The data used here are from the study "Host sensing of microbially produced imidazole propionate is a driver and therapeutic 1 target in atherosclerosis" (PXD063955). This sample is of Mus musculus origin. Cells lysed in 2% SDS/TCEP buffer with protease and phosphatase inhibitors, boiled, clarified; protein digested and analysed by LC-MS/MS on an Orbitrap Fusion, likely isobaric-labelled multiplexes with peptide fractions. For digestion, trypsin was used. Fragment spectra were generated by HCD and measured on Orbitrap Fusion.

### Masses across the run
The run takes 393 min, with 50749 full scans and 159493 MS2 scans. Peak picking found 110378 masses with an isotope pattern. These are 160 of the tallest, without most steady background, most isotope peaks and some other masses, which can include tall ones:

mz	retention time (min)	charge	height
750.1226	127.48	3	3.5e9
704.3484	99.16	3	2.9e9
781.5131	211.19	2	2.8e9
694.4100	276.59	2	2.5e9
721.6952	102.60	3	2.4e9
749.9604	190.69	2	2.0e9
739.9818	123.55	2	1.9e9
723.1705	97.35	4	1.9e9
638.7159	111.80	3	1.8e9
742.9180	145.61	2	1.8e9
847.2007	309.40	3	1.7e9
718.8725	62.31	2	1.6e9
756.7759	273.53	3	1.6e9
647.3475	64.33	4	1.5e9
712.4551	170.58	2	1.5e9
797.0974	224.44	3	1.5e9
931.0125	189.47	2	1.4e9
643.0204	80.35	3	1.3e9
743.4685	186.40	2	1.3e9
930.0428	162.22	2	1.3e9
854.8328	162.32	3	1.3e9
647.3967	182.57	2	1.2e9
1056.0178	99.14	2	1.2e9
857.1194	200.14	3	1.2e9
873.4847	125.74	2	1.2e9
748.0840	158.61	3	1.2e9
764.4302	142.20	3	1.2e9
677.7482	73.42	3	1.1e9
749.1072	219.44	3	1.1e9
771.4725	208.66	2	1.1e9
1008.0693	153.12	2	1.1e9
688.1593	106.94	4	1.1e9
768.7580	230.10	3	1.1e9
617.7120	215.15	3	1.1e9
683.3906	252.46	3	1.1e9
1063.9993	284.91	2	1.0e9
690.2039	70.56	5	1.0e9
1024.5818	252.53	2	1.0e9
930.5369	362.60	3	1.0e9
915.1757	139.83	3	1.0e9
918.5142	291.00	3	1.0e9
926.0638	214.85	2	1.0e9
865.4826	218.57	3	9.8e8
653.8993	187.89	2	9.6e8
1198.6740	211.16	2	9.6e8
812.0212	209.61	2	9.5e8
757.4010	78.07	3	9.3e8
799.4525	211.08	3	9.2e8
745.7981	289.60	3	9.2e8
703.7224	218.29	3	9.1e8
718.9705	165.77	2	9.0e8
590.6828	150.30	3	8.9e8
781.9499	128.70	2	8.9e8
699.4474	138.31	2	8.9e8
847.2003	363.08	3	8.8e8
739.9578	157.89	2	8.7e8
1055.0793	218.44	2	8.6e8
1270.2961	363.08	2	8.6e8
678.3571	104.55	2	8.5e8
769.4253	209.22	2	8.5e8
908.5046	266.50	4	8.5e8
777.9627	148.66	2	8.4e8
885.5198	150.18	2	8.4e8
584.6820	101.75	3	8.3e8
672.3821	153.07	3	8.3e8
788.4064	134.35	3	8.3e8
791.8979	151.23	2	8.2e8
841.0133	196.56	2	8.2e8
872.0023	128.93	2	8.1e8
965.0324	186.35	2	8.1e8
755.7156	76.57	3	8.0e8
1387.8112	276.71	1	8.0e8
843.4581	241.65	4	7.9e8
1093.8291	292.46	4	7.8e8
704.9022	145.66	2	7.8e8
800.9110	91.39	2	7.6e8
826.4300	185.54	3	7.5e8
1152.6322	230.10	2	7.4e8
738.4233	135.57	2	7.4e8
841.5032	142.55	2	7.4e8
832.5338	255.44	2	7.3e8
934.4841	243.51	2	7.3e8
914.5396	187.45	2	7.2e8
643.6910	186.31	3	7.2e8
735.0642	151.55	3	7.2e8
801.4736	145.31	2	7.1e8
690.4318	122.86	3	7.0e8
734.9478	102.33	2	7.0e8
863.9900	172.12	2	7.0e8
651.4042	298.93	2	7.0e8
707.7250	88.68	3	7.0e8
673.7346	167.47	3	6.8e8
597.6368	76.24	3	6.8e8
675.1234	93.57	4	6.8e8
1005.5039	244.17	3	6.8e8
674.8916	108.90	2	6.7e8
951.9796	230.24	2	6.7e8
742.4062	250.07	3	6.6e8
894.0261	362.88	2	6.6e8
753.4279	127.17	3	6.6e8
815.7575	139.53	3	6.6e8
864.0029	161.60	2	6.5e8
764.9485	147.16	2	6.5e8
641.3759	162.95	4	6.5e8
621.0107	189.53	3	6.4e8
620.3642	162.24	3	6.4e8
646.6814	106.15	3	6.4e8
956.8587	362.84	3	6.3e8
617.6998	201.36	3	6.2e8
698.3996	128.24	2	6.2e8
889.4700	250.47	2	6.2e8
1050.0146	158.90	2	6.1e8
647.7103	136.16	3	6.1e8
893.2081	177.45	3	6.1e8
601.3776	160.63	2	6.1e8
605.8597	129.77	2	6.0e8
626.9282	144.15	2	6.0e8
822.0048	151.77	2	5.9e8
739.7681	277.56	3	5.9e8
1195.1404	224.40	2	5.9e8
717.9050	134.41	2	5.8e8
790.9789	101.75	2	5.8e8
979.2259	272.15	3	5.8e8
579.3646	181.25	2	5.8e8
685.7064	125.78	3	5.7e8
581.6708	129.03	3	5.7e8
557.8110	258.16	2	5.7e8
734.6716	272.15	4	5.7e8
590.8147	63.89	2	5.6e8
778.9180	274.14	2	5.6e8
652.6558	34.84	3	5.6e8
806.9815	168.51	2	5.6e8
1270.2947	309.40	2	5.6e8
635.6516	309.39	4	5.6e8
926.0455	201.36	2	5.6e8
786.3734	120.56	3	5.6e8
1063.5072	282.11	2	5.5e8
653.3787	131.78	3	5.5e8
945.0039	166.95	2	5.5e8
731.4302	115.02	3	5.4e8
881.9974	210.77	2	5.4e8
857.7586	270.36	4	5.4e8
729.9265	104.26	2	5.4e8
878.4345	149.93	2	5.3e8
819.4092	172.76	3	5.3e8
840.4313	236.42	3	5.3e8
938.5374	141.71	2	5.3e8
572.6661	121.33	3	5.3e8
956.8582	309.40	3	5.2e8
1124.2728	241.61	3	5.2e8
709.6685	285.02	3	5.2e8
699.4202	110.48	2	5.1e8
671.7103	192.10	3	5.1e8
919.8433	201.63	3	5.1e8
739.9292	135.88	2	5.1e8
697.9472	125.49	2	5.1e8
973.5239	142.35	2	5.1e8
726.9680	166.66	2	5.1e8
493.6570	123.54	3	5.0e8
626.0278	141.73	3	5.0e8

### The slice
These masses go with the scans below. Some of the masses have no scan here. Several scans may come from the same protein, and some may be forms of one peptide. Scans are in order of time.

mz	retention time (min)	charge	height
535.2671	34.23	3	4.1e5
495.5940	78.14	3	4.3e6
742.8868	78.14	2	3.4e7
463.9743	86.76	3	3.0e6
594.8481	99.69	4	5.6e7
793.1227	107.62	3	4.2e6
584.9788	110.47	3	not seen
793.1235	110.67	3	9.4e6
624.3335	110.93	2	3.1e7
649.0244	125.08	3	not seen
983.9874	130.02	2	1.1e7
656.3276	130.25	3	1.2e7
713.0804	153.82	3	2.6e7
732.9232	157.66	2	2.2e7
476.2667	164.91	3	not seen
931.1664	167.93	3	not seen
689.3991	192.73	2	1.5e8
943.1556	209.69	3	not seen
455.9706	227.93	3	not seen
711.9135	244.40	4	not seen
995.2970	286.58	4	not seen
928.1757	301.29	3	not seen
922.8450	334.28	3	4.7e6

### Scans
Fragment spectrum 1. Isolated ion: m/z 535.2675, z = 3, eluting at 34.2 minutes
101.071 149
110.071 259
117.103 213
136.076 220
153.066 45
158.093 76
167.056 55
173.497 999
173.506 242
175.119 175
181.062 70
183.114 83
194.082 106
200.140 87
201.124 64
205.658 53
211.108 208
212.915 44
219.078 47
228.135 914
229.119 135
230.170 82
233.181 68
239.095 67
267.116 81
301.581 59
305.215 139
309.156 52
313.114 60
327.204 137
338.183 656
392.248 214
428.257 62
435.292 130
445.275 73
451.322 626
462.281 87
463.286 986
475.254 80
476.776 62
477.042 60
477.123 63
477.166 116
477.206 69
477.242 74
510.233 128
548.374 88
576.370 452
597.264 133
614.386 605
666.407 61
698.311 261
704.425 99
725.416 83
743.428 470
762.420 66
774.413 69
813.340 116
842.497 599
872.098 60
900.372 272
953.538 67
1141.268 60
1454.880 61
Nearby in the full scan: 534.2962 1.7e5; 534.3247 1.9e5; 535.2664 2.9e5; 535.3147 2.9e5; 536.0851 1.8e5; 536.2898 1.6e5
Assigned peaks: 175.119 = y1 +R | 338.183 = y2 +Y | 510.233 = y4 +GD | 597.264 = y5 +S | 698.311 = y6 +T | 813.340 = y7 +D | 900.372 = y8 +S | 392.248 = b1 +(tmtpro)-S | 463.286 = b2 +A | 576.370 = b3 +I | 704.425 = b4 +Q | 158.093 = y1-NH3 | 445.275 = b2-H2O | 435.292 = a2 | 548.374 = a3 | 101.071 = imm. Q | 136.076 = imm. Y | 305.215 = whole tag
Candidate: (tmtpro)-SAIQSDTSGDYR
Conf.: secure

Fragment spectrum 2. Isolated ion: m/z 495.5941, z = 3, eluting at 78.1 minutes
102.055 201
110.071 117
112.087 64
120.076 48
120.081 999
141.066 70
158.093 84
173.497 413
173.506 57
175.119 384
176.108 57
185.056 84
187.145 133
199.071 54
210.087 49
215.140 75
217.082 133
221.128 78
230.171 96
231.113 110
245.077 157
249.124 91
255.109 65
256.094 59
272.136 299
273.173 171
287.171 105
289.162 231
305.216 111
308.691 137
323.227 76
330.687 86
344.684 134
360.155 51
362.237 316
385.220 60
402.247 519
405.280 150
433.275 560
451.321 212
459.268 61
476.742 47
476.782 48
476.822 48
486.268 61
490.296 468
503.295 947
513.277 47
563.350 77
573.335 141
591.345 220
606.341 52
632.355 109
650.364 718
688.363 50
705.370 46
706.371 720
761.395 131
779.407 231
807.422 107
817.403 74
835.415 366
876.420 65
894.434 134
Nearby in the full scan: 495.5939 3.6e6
Assigned peaks: 175.119 = y1 +R | 289.162 = y2 +N | 402.247 = y3 +L | 503.295 = y4 +T | 650.364 = y5 +F | 779.407 = y6 +E | 894.434 = y7 +D | 362.237 = b1 +(tmtpro)-G | 433.275 = b2 +A | 490.296 = b3 +G | 591.345 = b4 +T | 706.371 = b5 +D | 835.415 = b6 +E | 158.093 = y1-NH3 | 272.136 = y2-NH3 | 385.220 = y3-NH3 | 486.268 = y4-NH3 | 632.355 = y5-H2O | 761.395 = y6-H2O | 876.420 = y7-H2O | 573.335 = b4-H2O | 688.363 = b5-H2O | 817.403 = b6-H2O | 405.280 = a2 | 563.350 = a4 | 807.422 = a6 | 187.145 = internal TL-CO | 199.071 = internal TD-H2O | 215.140 = internal TL | 217.082 = internal TD | 221.128 = internal FT-CO | 231.113 = internal FT-H2O | 245.077 = internal DE | 249.124 = internal FT | 102.055 = imm. E | 112.087 = imm. R-NH3 | 120.081 = imm. F | 305.216 = whole tag
Candidate: (tmtpro)-GAGTDEFTLNR
Conf.: secure

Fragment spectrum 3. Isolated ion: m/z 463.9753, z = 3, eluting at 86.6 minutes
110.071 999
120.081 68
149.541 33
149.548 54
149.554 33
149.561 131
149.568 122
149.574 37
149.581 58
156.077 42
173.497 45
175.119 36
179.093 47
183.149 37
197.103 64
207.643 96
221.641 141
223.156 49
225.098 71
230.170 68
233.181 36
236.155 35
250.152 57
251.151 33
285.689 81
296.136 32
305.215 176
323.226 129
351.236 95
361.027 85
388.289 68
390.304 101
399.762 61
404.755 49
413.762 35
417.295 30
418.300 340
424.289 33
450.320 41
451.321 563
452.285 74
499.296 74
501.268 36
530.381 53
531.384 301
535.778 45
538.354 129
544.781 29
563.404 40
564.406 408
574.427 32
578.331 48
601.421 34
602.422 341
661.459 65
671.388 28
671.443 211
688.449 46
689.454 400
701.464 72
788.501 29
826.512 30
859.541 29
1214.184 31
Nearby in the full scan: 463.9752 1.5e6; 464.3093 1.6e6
Assigned peaks: 451.321 = y1 +K(tmtpro) | 564.406 = y2 +L | 701.464 = y3 +H | 351.236 = y3^2 | 788.501 = y4 +S | 859.541 = y5 +A | 418.300 = b1 +(tmtpro)-L | 531.384 = b2 +L | 602.422 = b3 +A | 689.454 = b4 +S | 826.512 = b5 +H | 413.762 = b5^2 | 671.443 = b4-H2O | 404.755 = b5-H2O^2 | 390.304 = a1 | 574.427 = a3 | 661.459 = a4 | 197.103 = internal SH-CO | 223.156 = internal HL-CO | 225.098 = internal SH | 251.151 = internal HL | 296.136 = internal ASH | 110.071 = imm. H | 305.215 = whole tag
Candidate: (tmtpro)-LLASHLK(tmtpro)
Conf.: secure

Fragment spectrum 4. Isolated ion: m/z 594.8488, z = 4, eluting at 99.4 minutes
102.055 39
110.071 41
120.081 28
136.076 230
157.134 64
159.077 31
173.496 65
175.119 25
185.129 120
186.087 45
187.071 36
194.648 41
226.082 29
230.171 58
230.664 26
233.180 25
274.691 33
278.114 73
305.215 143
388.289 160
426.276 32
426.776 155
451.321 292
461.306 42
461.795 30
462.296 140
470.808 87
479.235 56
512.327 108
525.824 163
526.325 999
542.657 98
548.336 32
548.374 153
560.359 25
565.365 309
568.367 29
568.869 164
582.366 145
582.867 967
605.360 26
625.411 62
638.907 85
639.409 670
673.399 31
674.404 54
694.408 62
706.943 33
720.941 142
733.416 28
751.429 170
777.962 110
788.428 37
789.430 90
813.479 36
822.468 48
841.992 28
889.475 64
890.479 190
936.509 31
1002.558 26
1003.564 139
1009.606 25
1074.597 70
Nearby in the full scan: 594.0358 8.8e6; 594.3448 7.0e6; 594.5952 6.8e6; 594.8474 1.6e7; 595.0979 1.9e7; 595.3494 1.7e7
Assigned peaks: 451.321 = y1 +K(tmtpro) | 565.365 = y2 +N | 694.408 = y3 +E | 751.429 = y4 +G | 822.468 = y5 +A | 936.509 = y6 +N | 426.776 = b2^2 +(tmtpro)-K(tmtpro)D | 462.296 = b3^2 +A | 526.325 = b4^2 +Q | 582.867 = b5^2 +I | 639.409 = b6^2 +L | 720.941 = b7^2 +Y | 777.962 = b8^2 +N | 813.479 = b9^2 +A | 841.992 = b10^2 +G | 548.336 = y2-NH3 | 733.416 = y4-H2O | 159.077 = internal DA-CO | 186.087 = internal NA | 187.071 = internal DA | 278.114 = internal YN | 426.276 = internal AQIL | 102.055 = imm. E | 136.076 = imm. Y | 305.215 = whole tag
Candidate: (tmtpro)-K(tmtpro)DAQILYNAGENK(tmtpro)
Conf.: secure

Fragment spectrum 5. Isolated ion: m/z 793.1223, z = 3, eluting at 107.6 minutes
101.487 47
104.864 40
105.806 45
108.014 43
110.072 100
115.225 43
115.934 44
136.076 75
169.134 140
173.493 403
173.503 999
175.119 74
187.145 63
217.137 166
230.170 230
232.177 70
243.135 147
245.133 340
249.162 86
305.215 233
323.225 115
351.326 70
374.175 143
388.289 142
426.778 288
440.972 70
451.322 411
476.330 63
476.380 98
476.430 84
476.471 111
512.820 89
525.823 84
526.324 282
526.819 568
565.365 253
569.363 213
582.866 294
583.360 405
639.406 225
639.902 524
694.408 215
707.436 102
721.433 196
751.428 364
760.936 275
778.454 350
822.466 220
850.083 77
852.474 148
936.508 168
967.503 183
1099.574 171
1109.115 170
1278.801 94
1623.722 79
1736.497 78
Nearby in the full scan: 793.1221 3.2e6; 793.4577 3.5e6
Compared with scan 4, the neutral mass is about 0.98 Da heavier. Shared peaks include that scan's b2^2, y1, y2, y3, y4, y5 and y6. Moved by the same mass, divided by the ion's charge: scan 4's b4^2 to 526.819, b5^2 to 583.360, b6^2 to 639.902, b7^2 to 721.433, b8^2 to 778.454.
Assigned peaks: 451.322 = y1 +K(tmtpro) | 565.365 = y2 +N | 694.408 = y3 +E | 751.428 = y4 +G | 822.466 = y5 +A | 936.508 = y6 +N | 1099.574 = y7 +Y | 426.778 = b2^2 +(tmtpro)-K(tmtpro)D | 526.819 = b4^2 +AQ(deam) | 583.360 = b5^2 +I | 1278.801 = b6 +L | 639.902 = b6^2 | 721.433 = b7^2 +Y | 778.454 = b8^2 +N | 136.076 = imm. Y | 305.215 = whole tag
Candidate: (tmtpro)-K(tmtpro)DAQ(deam)ILYNAGENK(tmtpro)
Conf.: probable

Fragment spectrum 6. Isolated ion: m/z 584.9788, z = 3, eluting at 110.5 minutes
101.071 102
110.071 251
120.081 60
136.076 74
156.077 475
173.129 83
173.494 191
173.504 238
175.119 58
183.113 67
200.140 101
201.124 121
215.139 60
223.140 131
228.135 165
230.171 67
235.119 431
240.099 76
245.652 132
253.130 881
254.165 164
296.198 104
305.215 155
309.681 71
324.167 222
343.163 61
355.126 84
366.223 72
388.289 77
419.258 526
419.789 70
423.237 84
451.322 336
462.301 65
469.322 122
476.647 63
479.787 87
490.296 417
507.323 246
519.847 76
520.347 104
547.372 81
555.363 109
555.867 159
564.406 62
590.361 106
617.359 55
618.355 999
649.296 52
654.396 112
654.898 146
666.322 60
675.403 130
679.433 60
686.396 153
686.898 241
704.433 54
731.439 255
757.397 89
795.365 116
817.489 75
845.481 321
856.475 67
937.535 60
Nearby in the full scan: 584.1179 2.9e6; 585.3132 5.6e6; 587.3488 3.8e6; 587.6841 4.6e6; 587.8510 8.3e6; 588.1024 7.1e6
Assigned peaks: 156.077 = y1 +H | 253.130 = y2 +P | 324.167 = y3 +A | 423.237 = y4 +V | 666.322 = y6 +QD | 795.365 = y7 +E | 419.258 = b1 +(tmtpro)-N | 490.296 = b2 +A | 618.355 = b3 +Q | 731.439 = b4 +L | 845.481 = b5 +N | 235.119 = y2-H2O | 649.296 = y6-NH3 | 462.301 = a2 | 590.361 = a3 | 817.489 = a5 | 200.140 = internal LN-CO | 228.135 = internal LN | 343.163 = internal QDV | 101.071 = imm. Q | 110.071 = imm. H | 305.215 = whole tag
Candidate: (tmtpro)-NAQLNIEQDVAPH
Conf.: secure

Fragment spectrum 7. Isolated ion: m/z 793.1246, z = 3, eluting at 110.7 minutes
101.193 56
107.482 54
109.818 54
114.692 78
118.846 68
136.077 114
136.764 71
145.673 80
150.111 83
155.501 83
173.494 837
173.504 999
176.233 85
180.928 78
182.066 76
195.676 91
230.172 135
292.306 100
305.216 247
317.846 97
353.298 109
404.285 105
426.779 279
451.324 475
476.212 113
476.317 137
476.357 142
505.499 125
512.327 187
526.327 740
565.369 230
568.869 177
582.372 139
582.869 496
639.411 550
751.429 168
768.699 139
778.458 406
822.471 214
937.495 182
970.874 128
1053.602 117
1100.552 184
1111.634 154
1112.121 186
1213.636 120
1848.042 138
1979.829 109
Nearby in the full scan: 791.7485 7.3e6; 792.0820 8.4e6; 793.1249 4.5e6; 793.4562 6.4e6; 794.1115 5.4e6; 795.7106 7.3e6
Same precursor as scan 5, but 3 min later. A modification may sit on another residue here, which would move the fragments between the two sites. The peaks in common include scan 5's b2^2, b8^2, y1, y2, y4 and y5.
Assigned peaks: 451.324 = y1 +K(tmtpro) | 565.369 = y2 +N | 751.429 = y4 +GE | 822.471 = y5 +A | 937.495 = y6 +N(deam) | 1100.552 = y7 +Y | 1213.636 = y8 +L | 426.779 = b2^2 +(tmtpro)-K(tmtpro)D | 526.327 = b4^2 +AQ | 582.869 = b5^2 +I | 639.411 = b6^2 +L | 778.458 = b8^2 +YN(deam) | 136.077 = imm. Y | 305.216 = whole tag
Candidate: (tmtpro)-K(tmtpro)DAQILYN(deam)AGENK(tmtpro)
Conf.: secure

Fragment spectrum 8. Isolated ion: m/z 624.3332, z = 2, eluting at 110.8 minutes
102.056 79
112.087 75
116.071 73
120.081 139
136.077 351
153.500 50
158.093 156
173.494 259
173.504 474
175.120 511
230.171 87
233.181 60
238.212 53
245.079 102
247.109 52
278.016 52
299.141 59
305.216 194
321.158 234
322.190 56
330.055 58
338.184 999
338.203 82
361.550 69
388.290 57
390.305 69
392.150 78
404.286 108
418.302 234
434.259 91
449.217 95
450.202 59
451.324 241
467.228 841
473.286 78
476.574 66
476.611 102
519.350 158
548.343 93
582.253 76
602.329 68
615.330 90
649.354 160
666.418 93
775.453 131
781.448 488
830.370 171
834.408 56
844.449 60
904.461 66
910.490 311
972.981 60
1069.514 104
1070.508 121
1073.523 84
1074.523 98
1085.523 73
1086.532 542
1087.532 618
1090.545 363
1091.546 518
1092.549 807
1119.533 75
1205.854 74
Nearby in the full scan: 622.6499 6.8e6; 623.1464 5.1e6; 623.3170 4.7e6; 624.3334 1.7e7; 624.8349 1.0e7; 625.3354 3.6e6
Assigned peaks: 175.120 = y1 +R | 338.184 = y2 +Y | 467.228 = y3 +E | 582.253 = y4 +D | 830.370 = y6 +TF | 418.302 = b1 +(tmtpro)-L | 519.350 = b2 +T | 666.418 = b3 +F | 781.448 = b4 +D | 910.490 = b5 +E | 158.093 = y1-NH3 | 321.158 = y2-NH3 | 449.217 = y3-H2O | 450.202 = y3-NH3 | 390.305 = a1 | 615.330 = precursor-H2O^2 | 245.079 = internal DE | 392.150 = internal FDE | 102.056 = imm. E | 112.087 = imm. R-NH3 | 120.081 = imm. F | 136.077 = imm. Y | 305.216 = whole tag
Candidate: (tmtpro)-LTFDEYR
Conf.: secure

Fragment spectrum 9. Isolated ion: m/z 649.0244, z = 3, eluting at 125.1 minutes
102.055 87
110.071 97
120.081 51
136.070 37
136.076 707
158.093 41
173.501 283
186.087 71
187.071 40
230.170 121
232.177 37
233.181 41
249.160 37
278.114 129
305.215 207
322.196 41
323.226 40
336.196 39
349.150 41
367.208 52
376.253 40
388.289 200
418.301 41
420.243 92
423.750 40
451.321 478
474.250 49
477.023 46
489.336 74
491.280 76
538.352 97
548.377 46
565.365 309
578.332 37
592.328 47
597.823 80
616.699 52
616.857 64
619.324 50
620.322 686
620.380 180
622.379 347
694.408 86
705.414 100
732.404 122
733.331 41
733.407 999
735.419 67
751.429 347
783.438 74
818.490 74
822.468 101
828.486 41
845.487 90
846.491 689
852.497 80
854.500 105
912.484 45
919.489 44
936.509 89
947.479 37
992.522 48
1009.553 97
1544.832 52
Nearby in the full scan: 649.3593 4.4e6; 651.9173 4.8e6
Compared with scan 5, this peptide measures about 432.29 Da lighter. Recurring here: scan 5's y1, y2, y3, y4, y5 and y6. Moved by the same mass: that scan's b6 to 846.491 (b5 here).
Assigned peaks: 451.321 = y1 +K(tmtpro) | 565.365 = y2 +N | 694.408 = y3 +E | 751.429 = y4 +G | 822.468 = y5 +A | 936.509 = y6 +N | 420.243 = b1 +(tmtpro)-D | 491.280 = b2 +A | 620.322 = b3 +Q(deam) | 733.407 = b4 +I | 846.491 = b5 +L | 1009.553 = b6 +Y | 919.489 = y6-NH3 | 597.823 = y8-H2O^2 | 828.486 = b5-H2O | 992.522 = b6-NH3 | 592.328 = a3 | 705.414 = a4 | 158.093 = internal NA-CO | 186.087 = internal NA | 187.071 = internal GE | 278.114 = internal YN | 349.150 = internal YNA | 102.055 = imm. E | 136.076 = imm. Y | 305.215 = whole tag
Candidate: (tmtpro)-DAQ(deam)ILYNAGENK(tmtpro)
Conf.: secure

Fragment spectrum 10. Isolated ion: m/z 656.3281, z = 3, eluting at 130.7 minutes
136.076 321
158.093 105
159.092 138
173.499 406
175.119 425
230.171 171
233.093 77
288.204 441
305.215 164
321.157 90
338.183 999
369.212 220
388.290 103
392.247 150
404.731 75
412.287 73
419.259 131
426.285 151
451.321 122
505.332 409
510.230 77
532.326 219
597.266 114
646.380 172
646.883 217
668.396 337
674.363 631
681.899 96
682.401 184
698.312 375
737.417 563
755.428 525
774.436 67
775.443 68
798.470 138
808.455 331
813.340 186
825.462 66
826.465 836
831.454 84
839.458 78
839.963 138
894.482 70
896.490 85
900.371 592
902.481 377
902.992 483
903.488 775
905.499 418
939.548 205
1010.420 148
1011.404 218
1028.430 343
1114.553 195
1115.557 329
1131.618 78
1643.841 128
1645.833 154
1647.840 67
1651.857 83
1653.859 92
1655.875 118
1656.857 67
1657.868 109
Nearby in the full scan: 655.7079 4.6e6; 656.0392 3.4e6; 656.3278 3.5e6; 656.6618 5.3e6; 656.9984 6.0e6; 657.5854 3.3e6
Relative to scan 1, the neutral mass is about 363.18 Da heavier. Recurring here: scan 1's b1, y1, y2, y4, y5, y6, y7 and y8. Shifted by that mass: scan 1's b2 to 826.465 (b5 here), b3 to 939.548 (b6 here).
Assigned peaks: 175.119 = y1 +R | 338.183 = y2 +Y | 510.230 = y4 +GD | 597.266 = y5 +S | 698.312 = y6 +T | 813.340 = y7 +D | 900.371 = y8 +S | 1028.430 = y9 +Q | 392.247 = b1 +(tmtpro)-S | 505.332 = b2 +L | 668.396 = b3 +Y | 755.428 = b4 +S | 826.465 = b5 +A | 939.548 = b6 +I | 158.093 = y1-NH3 | 321.157 = y2-NH3 | 1010.420 = y9-H2O | 1011.404 = y9-NH3 | 737.417 = b4-H2O | 808.455 = b5-H2O | 798.470 = a5 | 136.076 = imm. Y | 305.215 = whole tag
Candidate: (tmtpro)-SLYSAIQSDTSGDYR
Conf.: secure

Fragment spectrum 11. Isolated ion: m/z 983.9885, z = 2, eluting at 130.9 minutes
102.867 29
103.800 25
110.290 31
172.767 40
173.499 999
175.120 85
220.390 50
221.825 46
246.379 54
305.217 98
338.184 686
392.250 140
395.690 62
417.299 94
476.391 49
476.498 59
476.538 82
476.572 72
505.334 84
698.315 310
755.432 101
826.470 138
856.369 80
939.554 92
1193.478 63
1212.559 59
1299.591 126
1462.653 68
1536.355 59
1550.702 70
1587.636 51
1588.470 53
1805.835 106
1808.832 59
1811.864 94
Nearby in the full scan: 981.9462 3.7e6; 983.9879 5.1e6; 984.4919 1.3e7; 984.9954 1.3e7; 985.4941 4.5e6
The same neutral mass as scan 10, in a different charge state and at about the same time. Shared peaks include that scan's b1, b2, b4, b5, b6, y1, y2 and y6.
Assigned peaks: 175.120 = y1 +R | 338.184 = y2 +Y | 698.315 = y6 | 1212.559 = y11 | 1299.591 = y12 +S | 1462.653 = y13 +Y | 392.250 = b1 +(tmtpro)-S | 505.334 = b2 +L | 755.432 = b4 +YS | 826.470 = b5 +A | 939.554 = b6 +I | 305.217 = whole tag
Candidate: (tmtpro)-SLYSAIQSDTSGDYR
Conf.: secure

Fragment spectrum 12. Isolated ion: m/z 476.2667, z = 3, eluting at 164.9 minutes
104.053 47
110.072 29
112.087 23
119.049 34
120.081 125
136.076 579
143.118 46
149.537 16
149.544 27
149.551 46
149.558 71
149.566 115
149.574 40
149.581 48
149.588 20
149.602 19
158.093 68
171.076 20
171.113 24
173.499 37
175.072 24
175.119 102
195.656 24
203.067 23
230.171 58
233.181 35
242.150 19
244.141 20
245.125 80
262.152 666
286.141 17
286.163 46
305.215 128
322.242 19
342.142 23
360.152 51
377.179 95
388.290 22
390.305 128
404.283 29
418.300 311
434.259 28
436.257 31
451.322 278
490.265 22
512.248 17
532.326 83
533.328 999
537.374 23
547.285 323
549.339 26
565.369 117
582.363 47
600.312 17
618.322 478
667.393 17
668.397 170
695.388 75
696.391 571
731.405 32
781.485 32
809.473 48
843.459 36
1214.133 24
Assigned peaks: 175.119 = y1 +R | 262.152 = y2 +S | 377.179 = y3 +D | 490.265 = y4 +L | 547.285 = y5 +G | 618.322 = y6 +A | 731.405 = y7 +I | 418.300 = b1 +(tmtpro)-I | 533.328 = b2 +D | 696.391 = b3 +Y | 809.473 = b4 +I | 158.093 = y1-NH3 | 244.141 = y2-H2O | 245.125 = y2-NH3 | 360.152 = y3-NH3 | 600.312 = y6-H2O | 390.305 = a1 | 668.397 = a3 | 781.485 = a4 | 143.118 = internal GL-CO | 171.113 = internal GL | 175.072 = internal DS-CO | 203.067 = internal DS | 242.150 = internal IAG | 286.141 = internal GLD | 112.087 = imm. R-NH3 | 136.076 = imm. Y | 305.215 = whole tag
Candidate: (tmtpro)-IDYIAGLDSR
Conf.: secure

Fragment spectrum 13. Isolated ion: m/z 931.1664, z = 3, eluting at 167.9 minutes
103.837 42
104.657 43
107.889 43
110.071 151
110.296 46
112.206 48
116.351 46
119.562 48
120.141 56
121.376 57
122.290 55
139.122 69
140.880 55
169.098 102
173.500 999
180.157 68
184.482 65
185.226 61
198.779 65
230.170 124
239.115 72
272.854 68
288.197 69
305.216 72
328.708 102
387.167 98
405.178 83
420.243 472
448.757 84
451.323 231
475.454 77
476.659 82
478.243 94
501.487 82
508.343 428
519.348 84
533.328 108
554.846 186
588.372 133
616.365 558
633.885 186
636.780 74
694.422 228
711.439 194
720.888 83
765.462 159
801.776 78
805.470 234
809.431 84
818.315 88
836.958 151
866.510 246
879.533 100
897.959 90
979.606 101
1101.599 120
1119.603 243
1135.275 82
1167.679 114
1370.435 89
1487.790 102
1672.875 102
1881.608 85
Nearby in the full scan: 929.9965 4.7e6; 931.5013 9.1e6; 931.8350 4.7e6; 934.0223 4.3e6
Assigned peaks: 451.323 = y1 +K(tmtpro) | 508.343 = y2 +G | 694.422 = y3 +W | 765.462 = y4 +A | 866.510 = y5 +T | 979.606 = y6 +I | 1167.679 = y8 +ST | 836.958 = y13^2 | 420.243 = b1 +(tmtpro)-D | 616.365 = b3 +PV | 1119.603 = b8 | 1487.790 = b12 | 1101.599 = b8-H2O | 897.959 = b15-H2O^2 | 588.372 = a3 | 169.098 = internal PA | 405.178 = internal PGYS | 110.071 = imm. H | 305.216 = whole tag
Candidate: (tmtpro)-DPVPGYSVPAAEHSTITAWGK(tmtpro)
Conf.: secure

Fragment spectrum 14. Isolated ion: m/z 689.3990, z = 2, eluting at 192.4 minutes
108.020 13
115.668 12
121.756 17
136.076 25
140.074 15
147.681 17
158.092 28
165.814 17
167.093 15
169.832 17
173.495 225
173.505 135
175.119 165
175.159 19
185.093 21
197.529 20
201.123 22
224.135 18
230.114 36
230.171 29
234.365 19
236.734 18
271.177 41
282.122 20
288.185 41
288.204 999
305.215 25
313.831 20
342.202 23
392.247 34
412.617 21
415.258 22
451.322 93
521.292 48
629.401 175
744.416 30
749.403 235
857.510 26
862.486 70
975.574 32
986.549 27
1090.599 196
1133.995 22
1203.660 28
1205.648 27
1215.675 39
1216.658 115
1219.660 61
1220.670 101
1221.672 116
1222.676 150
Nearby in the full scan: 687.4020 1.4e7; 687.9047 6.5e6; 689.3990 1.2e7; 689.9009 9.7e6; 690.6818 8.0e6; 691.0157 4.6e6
Assigned peaks: 175.119 = y1 +R | 288.204 = y2 +I | 629.401 = y5 +LLD | 857.510 = y7 +ID | 986.549 = y8 +E | 392.247 = b1 +(tmtpro)-S | 521.292 = b2 +E | 749.403 = b4 +ID | 862.486 = b5 +L | 975.574 = b6 +L | 1090.599 = b7 +D | 158.092 = y1-NH3 | 271.177 = y2-NH3 | 342.202 = internal IDL | 305.215 = whole tag
Candidate: (tmtpro)-SEIDLLDIR
Conf.: favoured
Alternative assignments: (tmtpro)-SELDLLDIR (outside chance)

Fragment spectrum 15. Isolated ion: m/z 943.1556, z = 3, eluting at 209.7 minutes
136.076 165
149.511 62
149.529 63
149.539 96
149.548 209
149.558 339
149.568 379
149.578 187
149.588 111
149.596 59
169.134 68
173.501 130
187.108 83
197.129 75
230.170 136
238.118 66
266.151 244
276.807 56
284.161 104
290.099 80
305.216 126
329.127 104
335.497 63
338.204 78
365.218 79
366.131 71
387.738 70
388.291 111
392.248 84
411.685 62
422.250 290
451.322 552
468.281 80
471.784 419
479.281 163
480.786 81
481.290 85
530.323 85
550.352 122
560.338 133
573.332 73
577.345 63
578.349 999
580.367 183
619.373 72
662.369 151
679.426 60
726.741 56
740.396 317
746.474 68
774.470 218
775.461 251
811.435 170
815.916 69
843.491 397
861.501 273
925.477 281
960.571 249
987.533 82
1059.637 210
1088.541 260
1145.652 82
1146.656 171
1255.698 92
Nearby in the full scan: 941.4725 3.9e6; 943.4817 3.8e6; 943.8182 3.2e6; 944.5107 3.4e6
Assigned peaks: 451.322 = y1 +K(tmtpro) | 580.367 = y2 +E | 740.396 = y3 +C(cam) | 811.435 = y4 +A | 925.477 = y5 +N | 1088.541 = y6 +Y | 392.248 = b1 +(tmtpro)-S | 479.281 = b2 +S | 578.349 = b3 +V | 774.470 = b5 +PV | 861.501 = b6 +S | 960.571 = b7 +V | 1059.637 = b8 +V | 560.338 = b3-H2O | 843.491 = b6-H2O | 550.352 = a3 | 746.474 = a5 | 169.134 = internal VP-CO | 187.108 = internal SV | 197.129 = internal VP | 266.151 = internal SVP-H2O | 284.161 = internal SVP | 290.099 = internal SDS | 366.131 = internal DSY | 136.076 = imm. Y | 305.216 = whole tag
Candidate: (tmtpro)-SSVPVSVVSDSYDIYNAC(cam)EK(tmtpro)
Conf.: probable

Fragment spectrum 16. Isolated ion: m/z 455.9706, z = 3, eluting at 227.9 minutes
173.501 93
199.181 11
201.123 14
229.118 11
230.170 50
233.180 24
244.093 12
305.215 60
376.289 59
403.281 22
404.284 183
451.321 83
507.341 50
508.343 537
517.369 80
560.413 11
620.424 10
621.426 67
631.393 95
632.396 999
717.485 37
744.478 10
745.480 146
Assigned peaks: 451.321 = y1 +K(tmtpro) | 508.343 = y2 +G | 621.426 = y3 +L | 404.284 = b1 +(tmtpro)-V | 517.369 = b2 +L | 632.396 = b3 +D | 745.480 = b4 +I | 717.485 = y4-NH3 | 376.289 = a1 | 201.123 = internal LD-CO | 229.118 = internal LD | 305.215 = whole tag
Candidate: (tmtpro)-VLDILGK(tmtpro)
Conf.: secure

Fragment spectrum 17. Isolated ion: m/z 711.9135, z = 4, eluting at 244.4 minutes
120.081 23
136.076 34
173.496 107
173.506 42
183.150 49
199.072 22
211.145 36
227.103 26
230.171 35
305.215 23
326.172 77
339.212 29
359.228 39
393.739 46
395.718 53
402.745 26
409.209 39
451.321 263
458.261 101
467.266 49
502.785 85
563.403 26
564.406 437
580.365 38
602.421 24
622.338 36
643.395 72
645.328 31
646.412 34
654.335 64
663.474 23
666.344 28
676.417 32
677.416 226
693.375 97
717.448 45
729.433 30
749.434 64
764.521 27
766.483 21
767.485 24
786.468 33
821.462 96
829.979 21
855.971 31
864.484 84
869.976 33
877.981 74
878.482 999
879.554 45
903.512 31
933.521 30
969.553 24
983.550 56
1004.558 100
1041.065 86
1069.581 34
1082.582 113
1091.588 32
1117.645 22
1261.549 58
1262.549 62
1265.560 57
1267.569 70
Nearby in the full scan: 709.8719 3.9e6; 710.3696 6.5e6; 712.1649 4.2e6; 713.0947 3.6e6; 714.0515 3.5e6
Assigned peaks: 451.321 = y1 +K(tmtpro) | 564.406 = y2 +L | 663.474 = y3 +V | 764.521 = y4 +T | 879.554 = y5 +D | 622.338 = b3 +(tmtpro)-STE | 693.375 = b4 +A | 903.512 = b6 +PL | 643.395 = b9^2 +IIR | 749.434 = b11^2 +PD | 821.462 = b13^2 +SG | 878.482 = b14^2 +N | 983.550 = b16^2 +PL | 1041.065 = b17^2 +D | 1091.588 = b18^2 +T | 869.976 = b14-NH3^2 | 1082.582 = b18-H2O^2 | 183.150 = internal PL-CO | 211.145 = internal PL | 326.172 = internal PLD | 305.215 = whole tag
Candidate: (tmtpro)-STEAPLIIRPDSGNPLDTVLK(tmtpro)
Conf.: secure
Further peaks fit a co-eluting peptide: (tmtpro)-EVLASEAILNIPEK(tmtpro) (3+), giving 580.365 = y2 | 646.412 = b3 | 677.416 = y3 | 717.448 = b4 | 933.521 = b6 | 1004.558 = b7 | 1117.645 = b8

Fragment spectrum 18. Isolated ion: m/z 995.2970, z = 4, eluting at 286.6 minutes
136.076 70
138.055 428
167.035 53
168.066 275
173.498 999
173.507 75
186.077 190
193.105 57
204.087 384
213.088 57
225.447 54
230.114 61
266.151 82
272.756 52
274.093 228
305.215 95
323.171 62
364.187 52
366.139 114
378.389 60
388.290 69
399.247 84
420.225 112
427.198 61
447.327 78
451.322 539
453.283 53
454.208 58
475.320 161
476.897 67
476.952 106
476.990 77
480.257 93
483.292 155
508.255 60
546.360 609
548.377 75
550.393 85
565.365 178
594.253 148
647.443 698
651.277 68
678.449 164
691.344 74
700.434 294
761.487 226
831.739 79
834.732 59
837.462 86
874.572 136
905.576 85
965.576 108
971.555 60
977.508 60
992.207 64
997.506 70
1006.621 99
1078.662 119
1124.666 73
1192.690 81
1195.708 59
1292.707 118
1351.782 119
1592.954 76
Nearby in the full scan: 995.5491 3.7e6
Assigned peaks: 451.322 = y1 +K(tmtpro) | 550.393 = y2 +V | 647.443 = y3 +P | 761.487 = y4 +N | 874.572 = y5 +L | 1124.666 = y7 +SY | 1195.708 = y8 +A | 475.320 = b2 +(tmtpro)-GI | 546.360 = b3 +A | 700.434 = b5 +PG | 965.576 = b8 +PPA | 1078.662 = b9 +L | 447.327 = a2 | 230.114 = internal AAS | 266.151 = internal PPA | 323.171 = internal APGP | 364.187 = internal SYL | 420.225 = internal PGPPA | 427.198 = internal SPQN | 454.208 = internal PQNN | 136.076 = imm. Y | 305.215 = whole tag
Candidate: (tmtpro)-GIAPGPPALSVSPQNNQSPDPGLGGVAASYLNPVK(tmtpro)
Conf.: probable

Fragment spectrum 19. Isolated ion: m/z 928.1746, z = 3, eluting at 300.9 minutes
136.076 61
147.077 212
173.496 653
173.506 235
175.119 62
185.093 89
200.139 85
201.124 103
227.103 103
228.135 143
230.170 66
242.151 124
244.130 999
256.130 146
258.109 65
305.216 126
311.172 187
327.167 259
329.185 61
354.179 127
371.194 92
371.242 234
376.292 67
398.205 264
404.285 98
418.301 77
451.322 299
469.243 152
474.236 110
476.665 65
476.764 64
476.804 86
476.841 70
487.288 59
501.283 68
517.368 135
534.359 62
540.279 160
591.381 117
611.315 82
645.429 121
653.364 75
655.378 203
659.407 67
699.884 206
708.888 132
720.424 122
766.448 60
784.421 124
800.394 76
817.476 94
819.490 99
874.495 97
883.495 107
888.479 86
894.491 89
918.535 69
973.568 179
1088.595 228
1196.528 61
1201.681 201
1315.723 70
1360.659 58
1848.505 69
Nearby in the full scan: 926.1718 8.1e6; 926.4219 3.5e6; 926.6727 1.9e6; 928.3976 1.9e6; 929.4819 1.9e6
Assigned peaks: 451.322 = y1 +K(tmtpro) | 655.378 = y3 +GM(ox) | 784.421 = y4 +E | 883.495 = y5 +V | 404.285 = b1 +(tmtpro)-V | 517.368 = b2 +I | 645.429 = b3 +Q | 817.476 = b5 +GD | 874.495 = b6 +G | 973.568 = b7 +V | 1088.595 = b8 +D | 1201.681 = b9 +I | 1315.723 = b10 +N | 534.359 = y2-CH4SO | 591.381 = y3-CH4SO | 720.424 = y4-CH4SO | 819.490 = y5-CH4SO | 376.292 = a1 | 311.172 = internal INT-H2O | 329.185 = internal INT | 371.194 = internal LQE | 305.216 = whole tag
Candidate: (tmtpro)-VIQGDGVDINTLQEIVEGM(ox)K(tmtpro)
Conf.: secure

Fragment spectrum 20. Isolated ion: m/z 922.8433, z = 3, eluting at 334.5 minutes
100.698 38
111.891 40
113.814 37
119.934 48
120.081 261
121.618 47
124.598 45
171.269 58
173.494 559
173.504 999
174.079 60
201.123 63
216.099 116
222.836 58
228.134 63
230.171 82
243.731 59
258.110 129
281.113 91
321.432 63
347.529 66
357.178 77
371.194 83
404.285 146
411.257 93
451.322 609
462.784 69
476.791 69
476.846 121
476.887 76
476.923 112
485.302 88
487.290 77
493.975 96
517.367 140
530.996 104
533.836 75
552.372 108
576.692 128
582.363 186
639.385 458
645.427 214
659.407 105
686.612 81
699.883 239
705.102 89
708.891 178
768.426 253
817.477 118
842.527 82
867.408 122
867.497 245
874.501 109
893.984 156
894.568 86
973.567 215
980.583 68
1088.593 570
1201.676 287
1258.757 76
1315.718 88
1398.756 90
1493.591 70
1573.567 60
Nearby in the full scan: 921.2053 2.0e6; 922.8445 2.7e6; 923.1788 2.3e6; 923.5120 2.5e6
Compared with scan 19, the neutral mass is about 15.99 Da lighter. Shared peaks include scan 19's b3, b5, b6, b7, b8, b9, b10 and y1. Shifted by that mass: that scan's y3 to 639.385, y4 to 768.426, y5 to 867.497.
Assigned peaks: 451.322 = y1 +K(tmtpro) | 582.363 = y2 +M | 639.385 = y3 +G | 768.426 = y4 +E | 867.497 = y5 +V | 980.583 = y6 +I | 404.285 = b1 +(tmtpro)-V | 517.367 = b2 +I | 645.427 = b3 +Q | 817.477 = b5 +GD | 874.501 = b6 +G | 973.567 = b7 +V | 1088.593 = b8 +D | 1201.676 = b9 +I | 1315.718 = b10 +N | 1398.756 = b11-H2O | 371.194 = internal LQE
Candidate: (tmtpro)-VIQGDGVDINTLQEIVEGMK(tmtpro)
Conf.: secure

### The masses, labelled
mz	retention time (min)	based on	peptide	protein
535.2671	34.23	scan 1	(tmtpro)-SAIQSDTSGDYR	Anxa3
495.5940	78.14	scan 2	(tmtpro)-GAGTDEFTLNR	Anxa3
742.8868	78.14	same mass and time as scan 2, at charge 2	(tmtpro)-GAGTDEFTLNR	Anxa3
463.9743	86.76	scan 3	(tmtpro)-LLASHLK(tmtpro)	Aprt
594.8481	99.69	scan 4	(tmtpro)-K(tmtpro)DAQILYNAGENK(tmtpro)	Anxa3
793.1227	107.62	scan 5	(tmtpro)-K(tmtpro)DAQ(deam)ILYNAGENK(tmtpro)	Anxa3
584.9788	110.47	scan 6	(tmtpro)-NAQLNIEQDVAPH	Nampt
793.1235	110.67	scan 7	(tmtpro)-K(tmtpro)DAQILYN(deam)AGENK(tmtpro)	Anxa3
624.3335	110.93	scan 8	(tmtpro)-LTFDEYR	Anxa3
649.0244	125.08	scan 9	(tmtpro)-DAQ(deam)ILYNAGENK(tmtpro)	Anxa3
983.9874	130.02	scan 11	(tmtpro)-SLYSAIQSDTSGDYR	Anxa3
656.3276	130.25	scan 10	(tmtpro)-SLYSAIQSDTSGDYR	Anxa3
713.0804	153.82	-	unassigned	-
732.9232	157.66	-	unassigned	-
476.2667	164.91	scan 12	(tmtpro)-IDYIAGLDSR	Aprt
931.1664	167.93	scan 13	(tmtpro)-DPVPGYSVPAAEHSTITAWGK(tmtpro)	Nampt
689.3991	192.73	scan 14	(tmtpro)-SEIDLLDIR (I or L uncertain)	Anxa3 (or a close relative)
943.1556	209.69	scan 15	(tmtpro)-SSVPVSVVSDSYDIYNAC(cam)EK(tmtpro)	Nampt
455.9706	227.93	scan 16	(tmtpro)-VLDILGK(tmtpro)	Nampt
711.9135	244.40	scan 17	(tmtpro)-STEAPLIIRPDSGNPLDTVLK(tmtpro)	Nampt
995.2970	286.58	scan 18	(tmtpro)-GIAPGPPALSVSPQNNQSPDPGLGGVAASYLNPVK(tmtpro)	Kif13b
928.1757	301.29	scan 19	(tmtpro)-VIQGDGVDINTLQEIVEGM(ox)K(tmtpro)	Nampt
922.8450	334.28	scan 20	(tmtpro)-VIQGDGVDINTLQEIVEGMK(tmtpro)	Nampt

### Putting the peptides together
- Scans 1, 2, 4, 5, 7, 8, 9, 10, 11 and 14: 7 peptides of Annexin A3 (Anxa3, O35639). These scans cover residues 177-189, 211-217, 264-274, 280-288 and 298-312 of its 323 residues. 1 of the peptides could also come from a close relative.
- Scans 3 and 12: 2 peptides of Adenine phosphoribosyltransferase (Aprt, P08030). These scans cover residues 45-51 and 58-67 of its 180 residues.
- Scans 6, 13, 15, 16, 17, 19 and 20: 6 peptides of Nicotinamide phosphoribosyltransferase (Nampt, Q99KQ4). These scans cover residues 235-255, 270-289, 303-330, 350-369 and 479-491 of its 491 residues.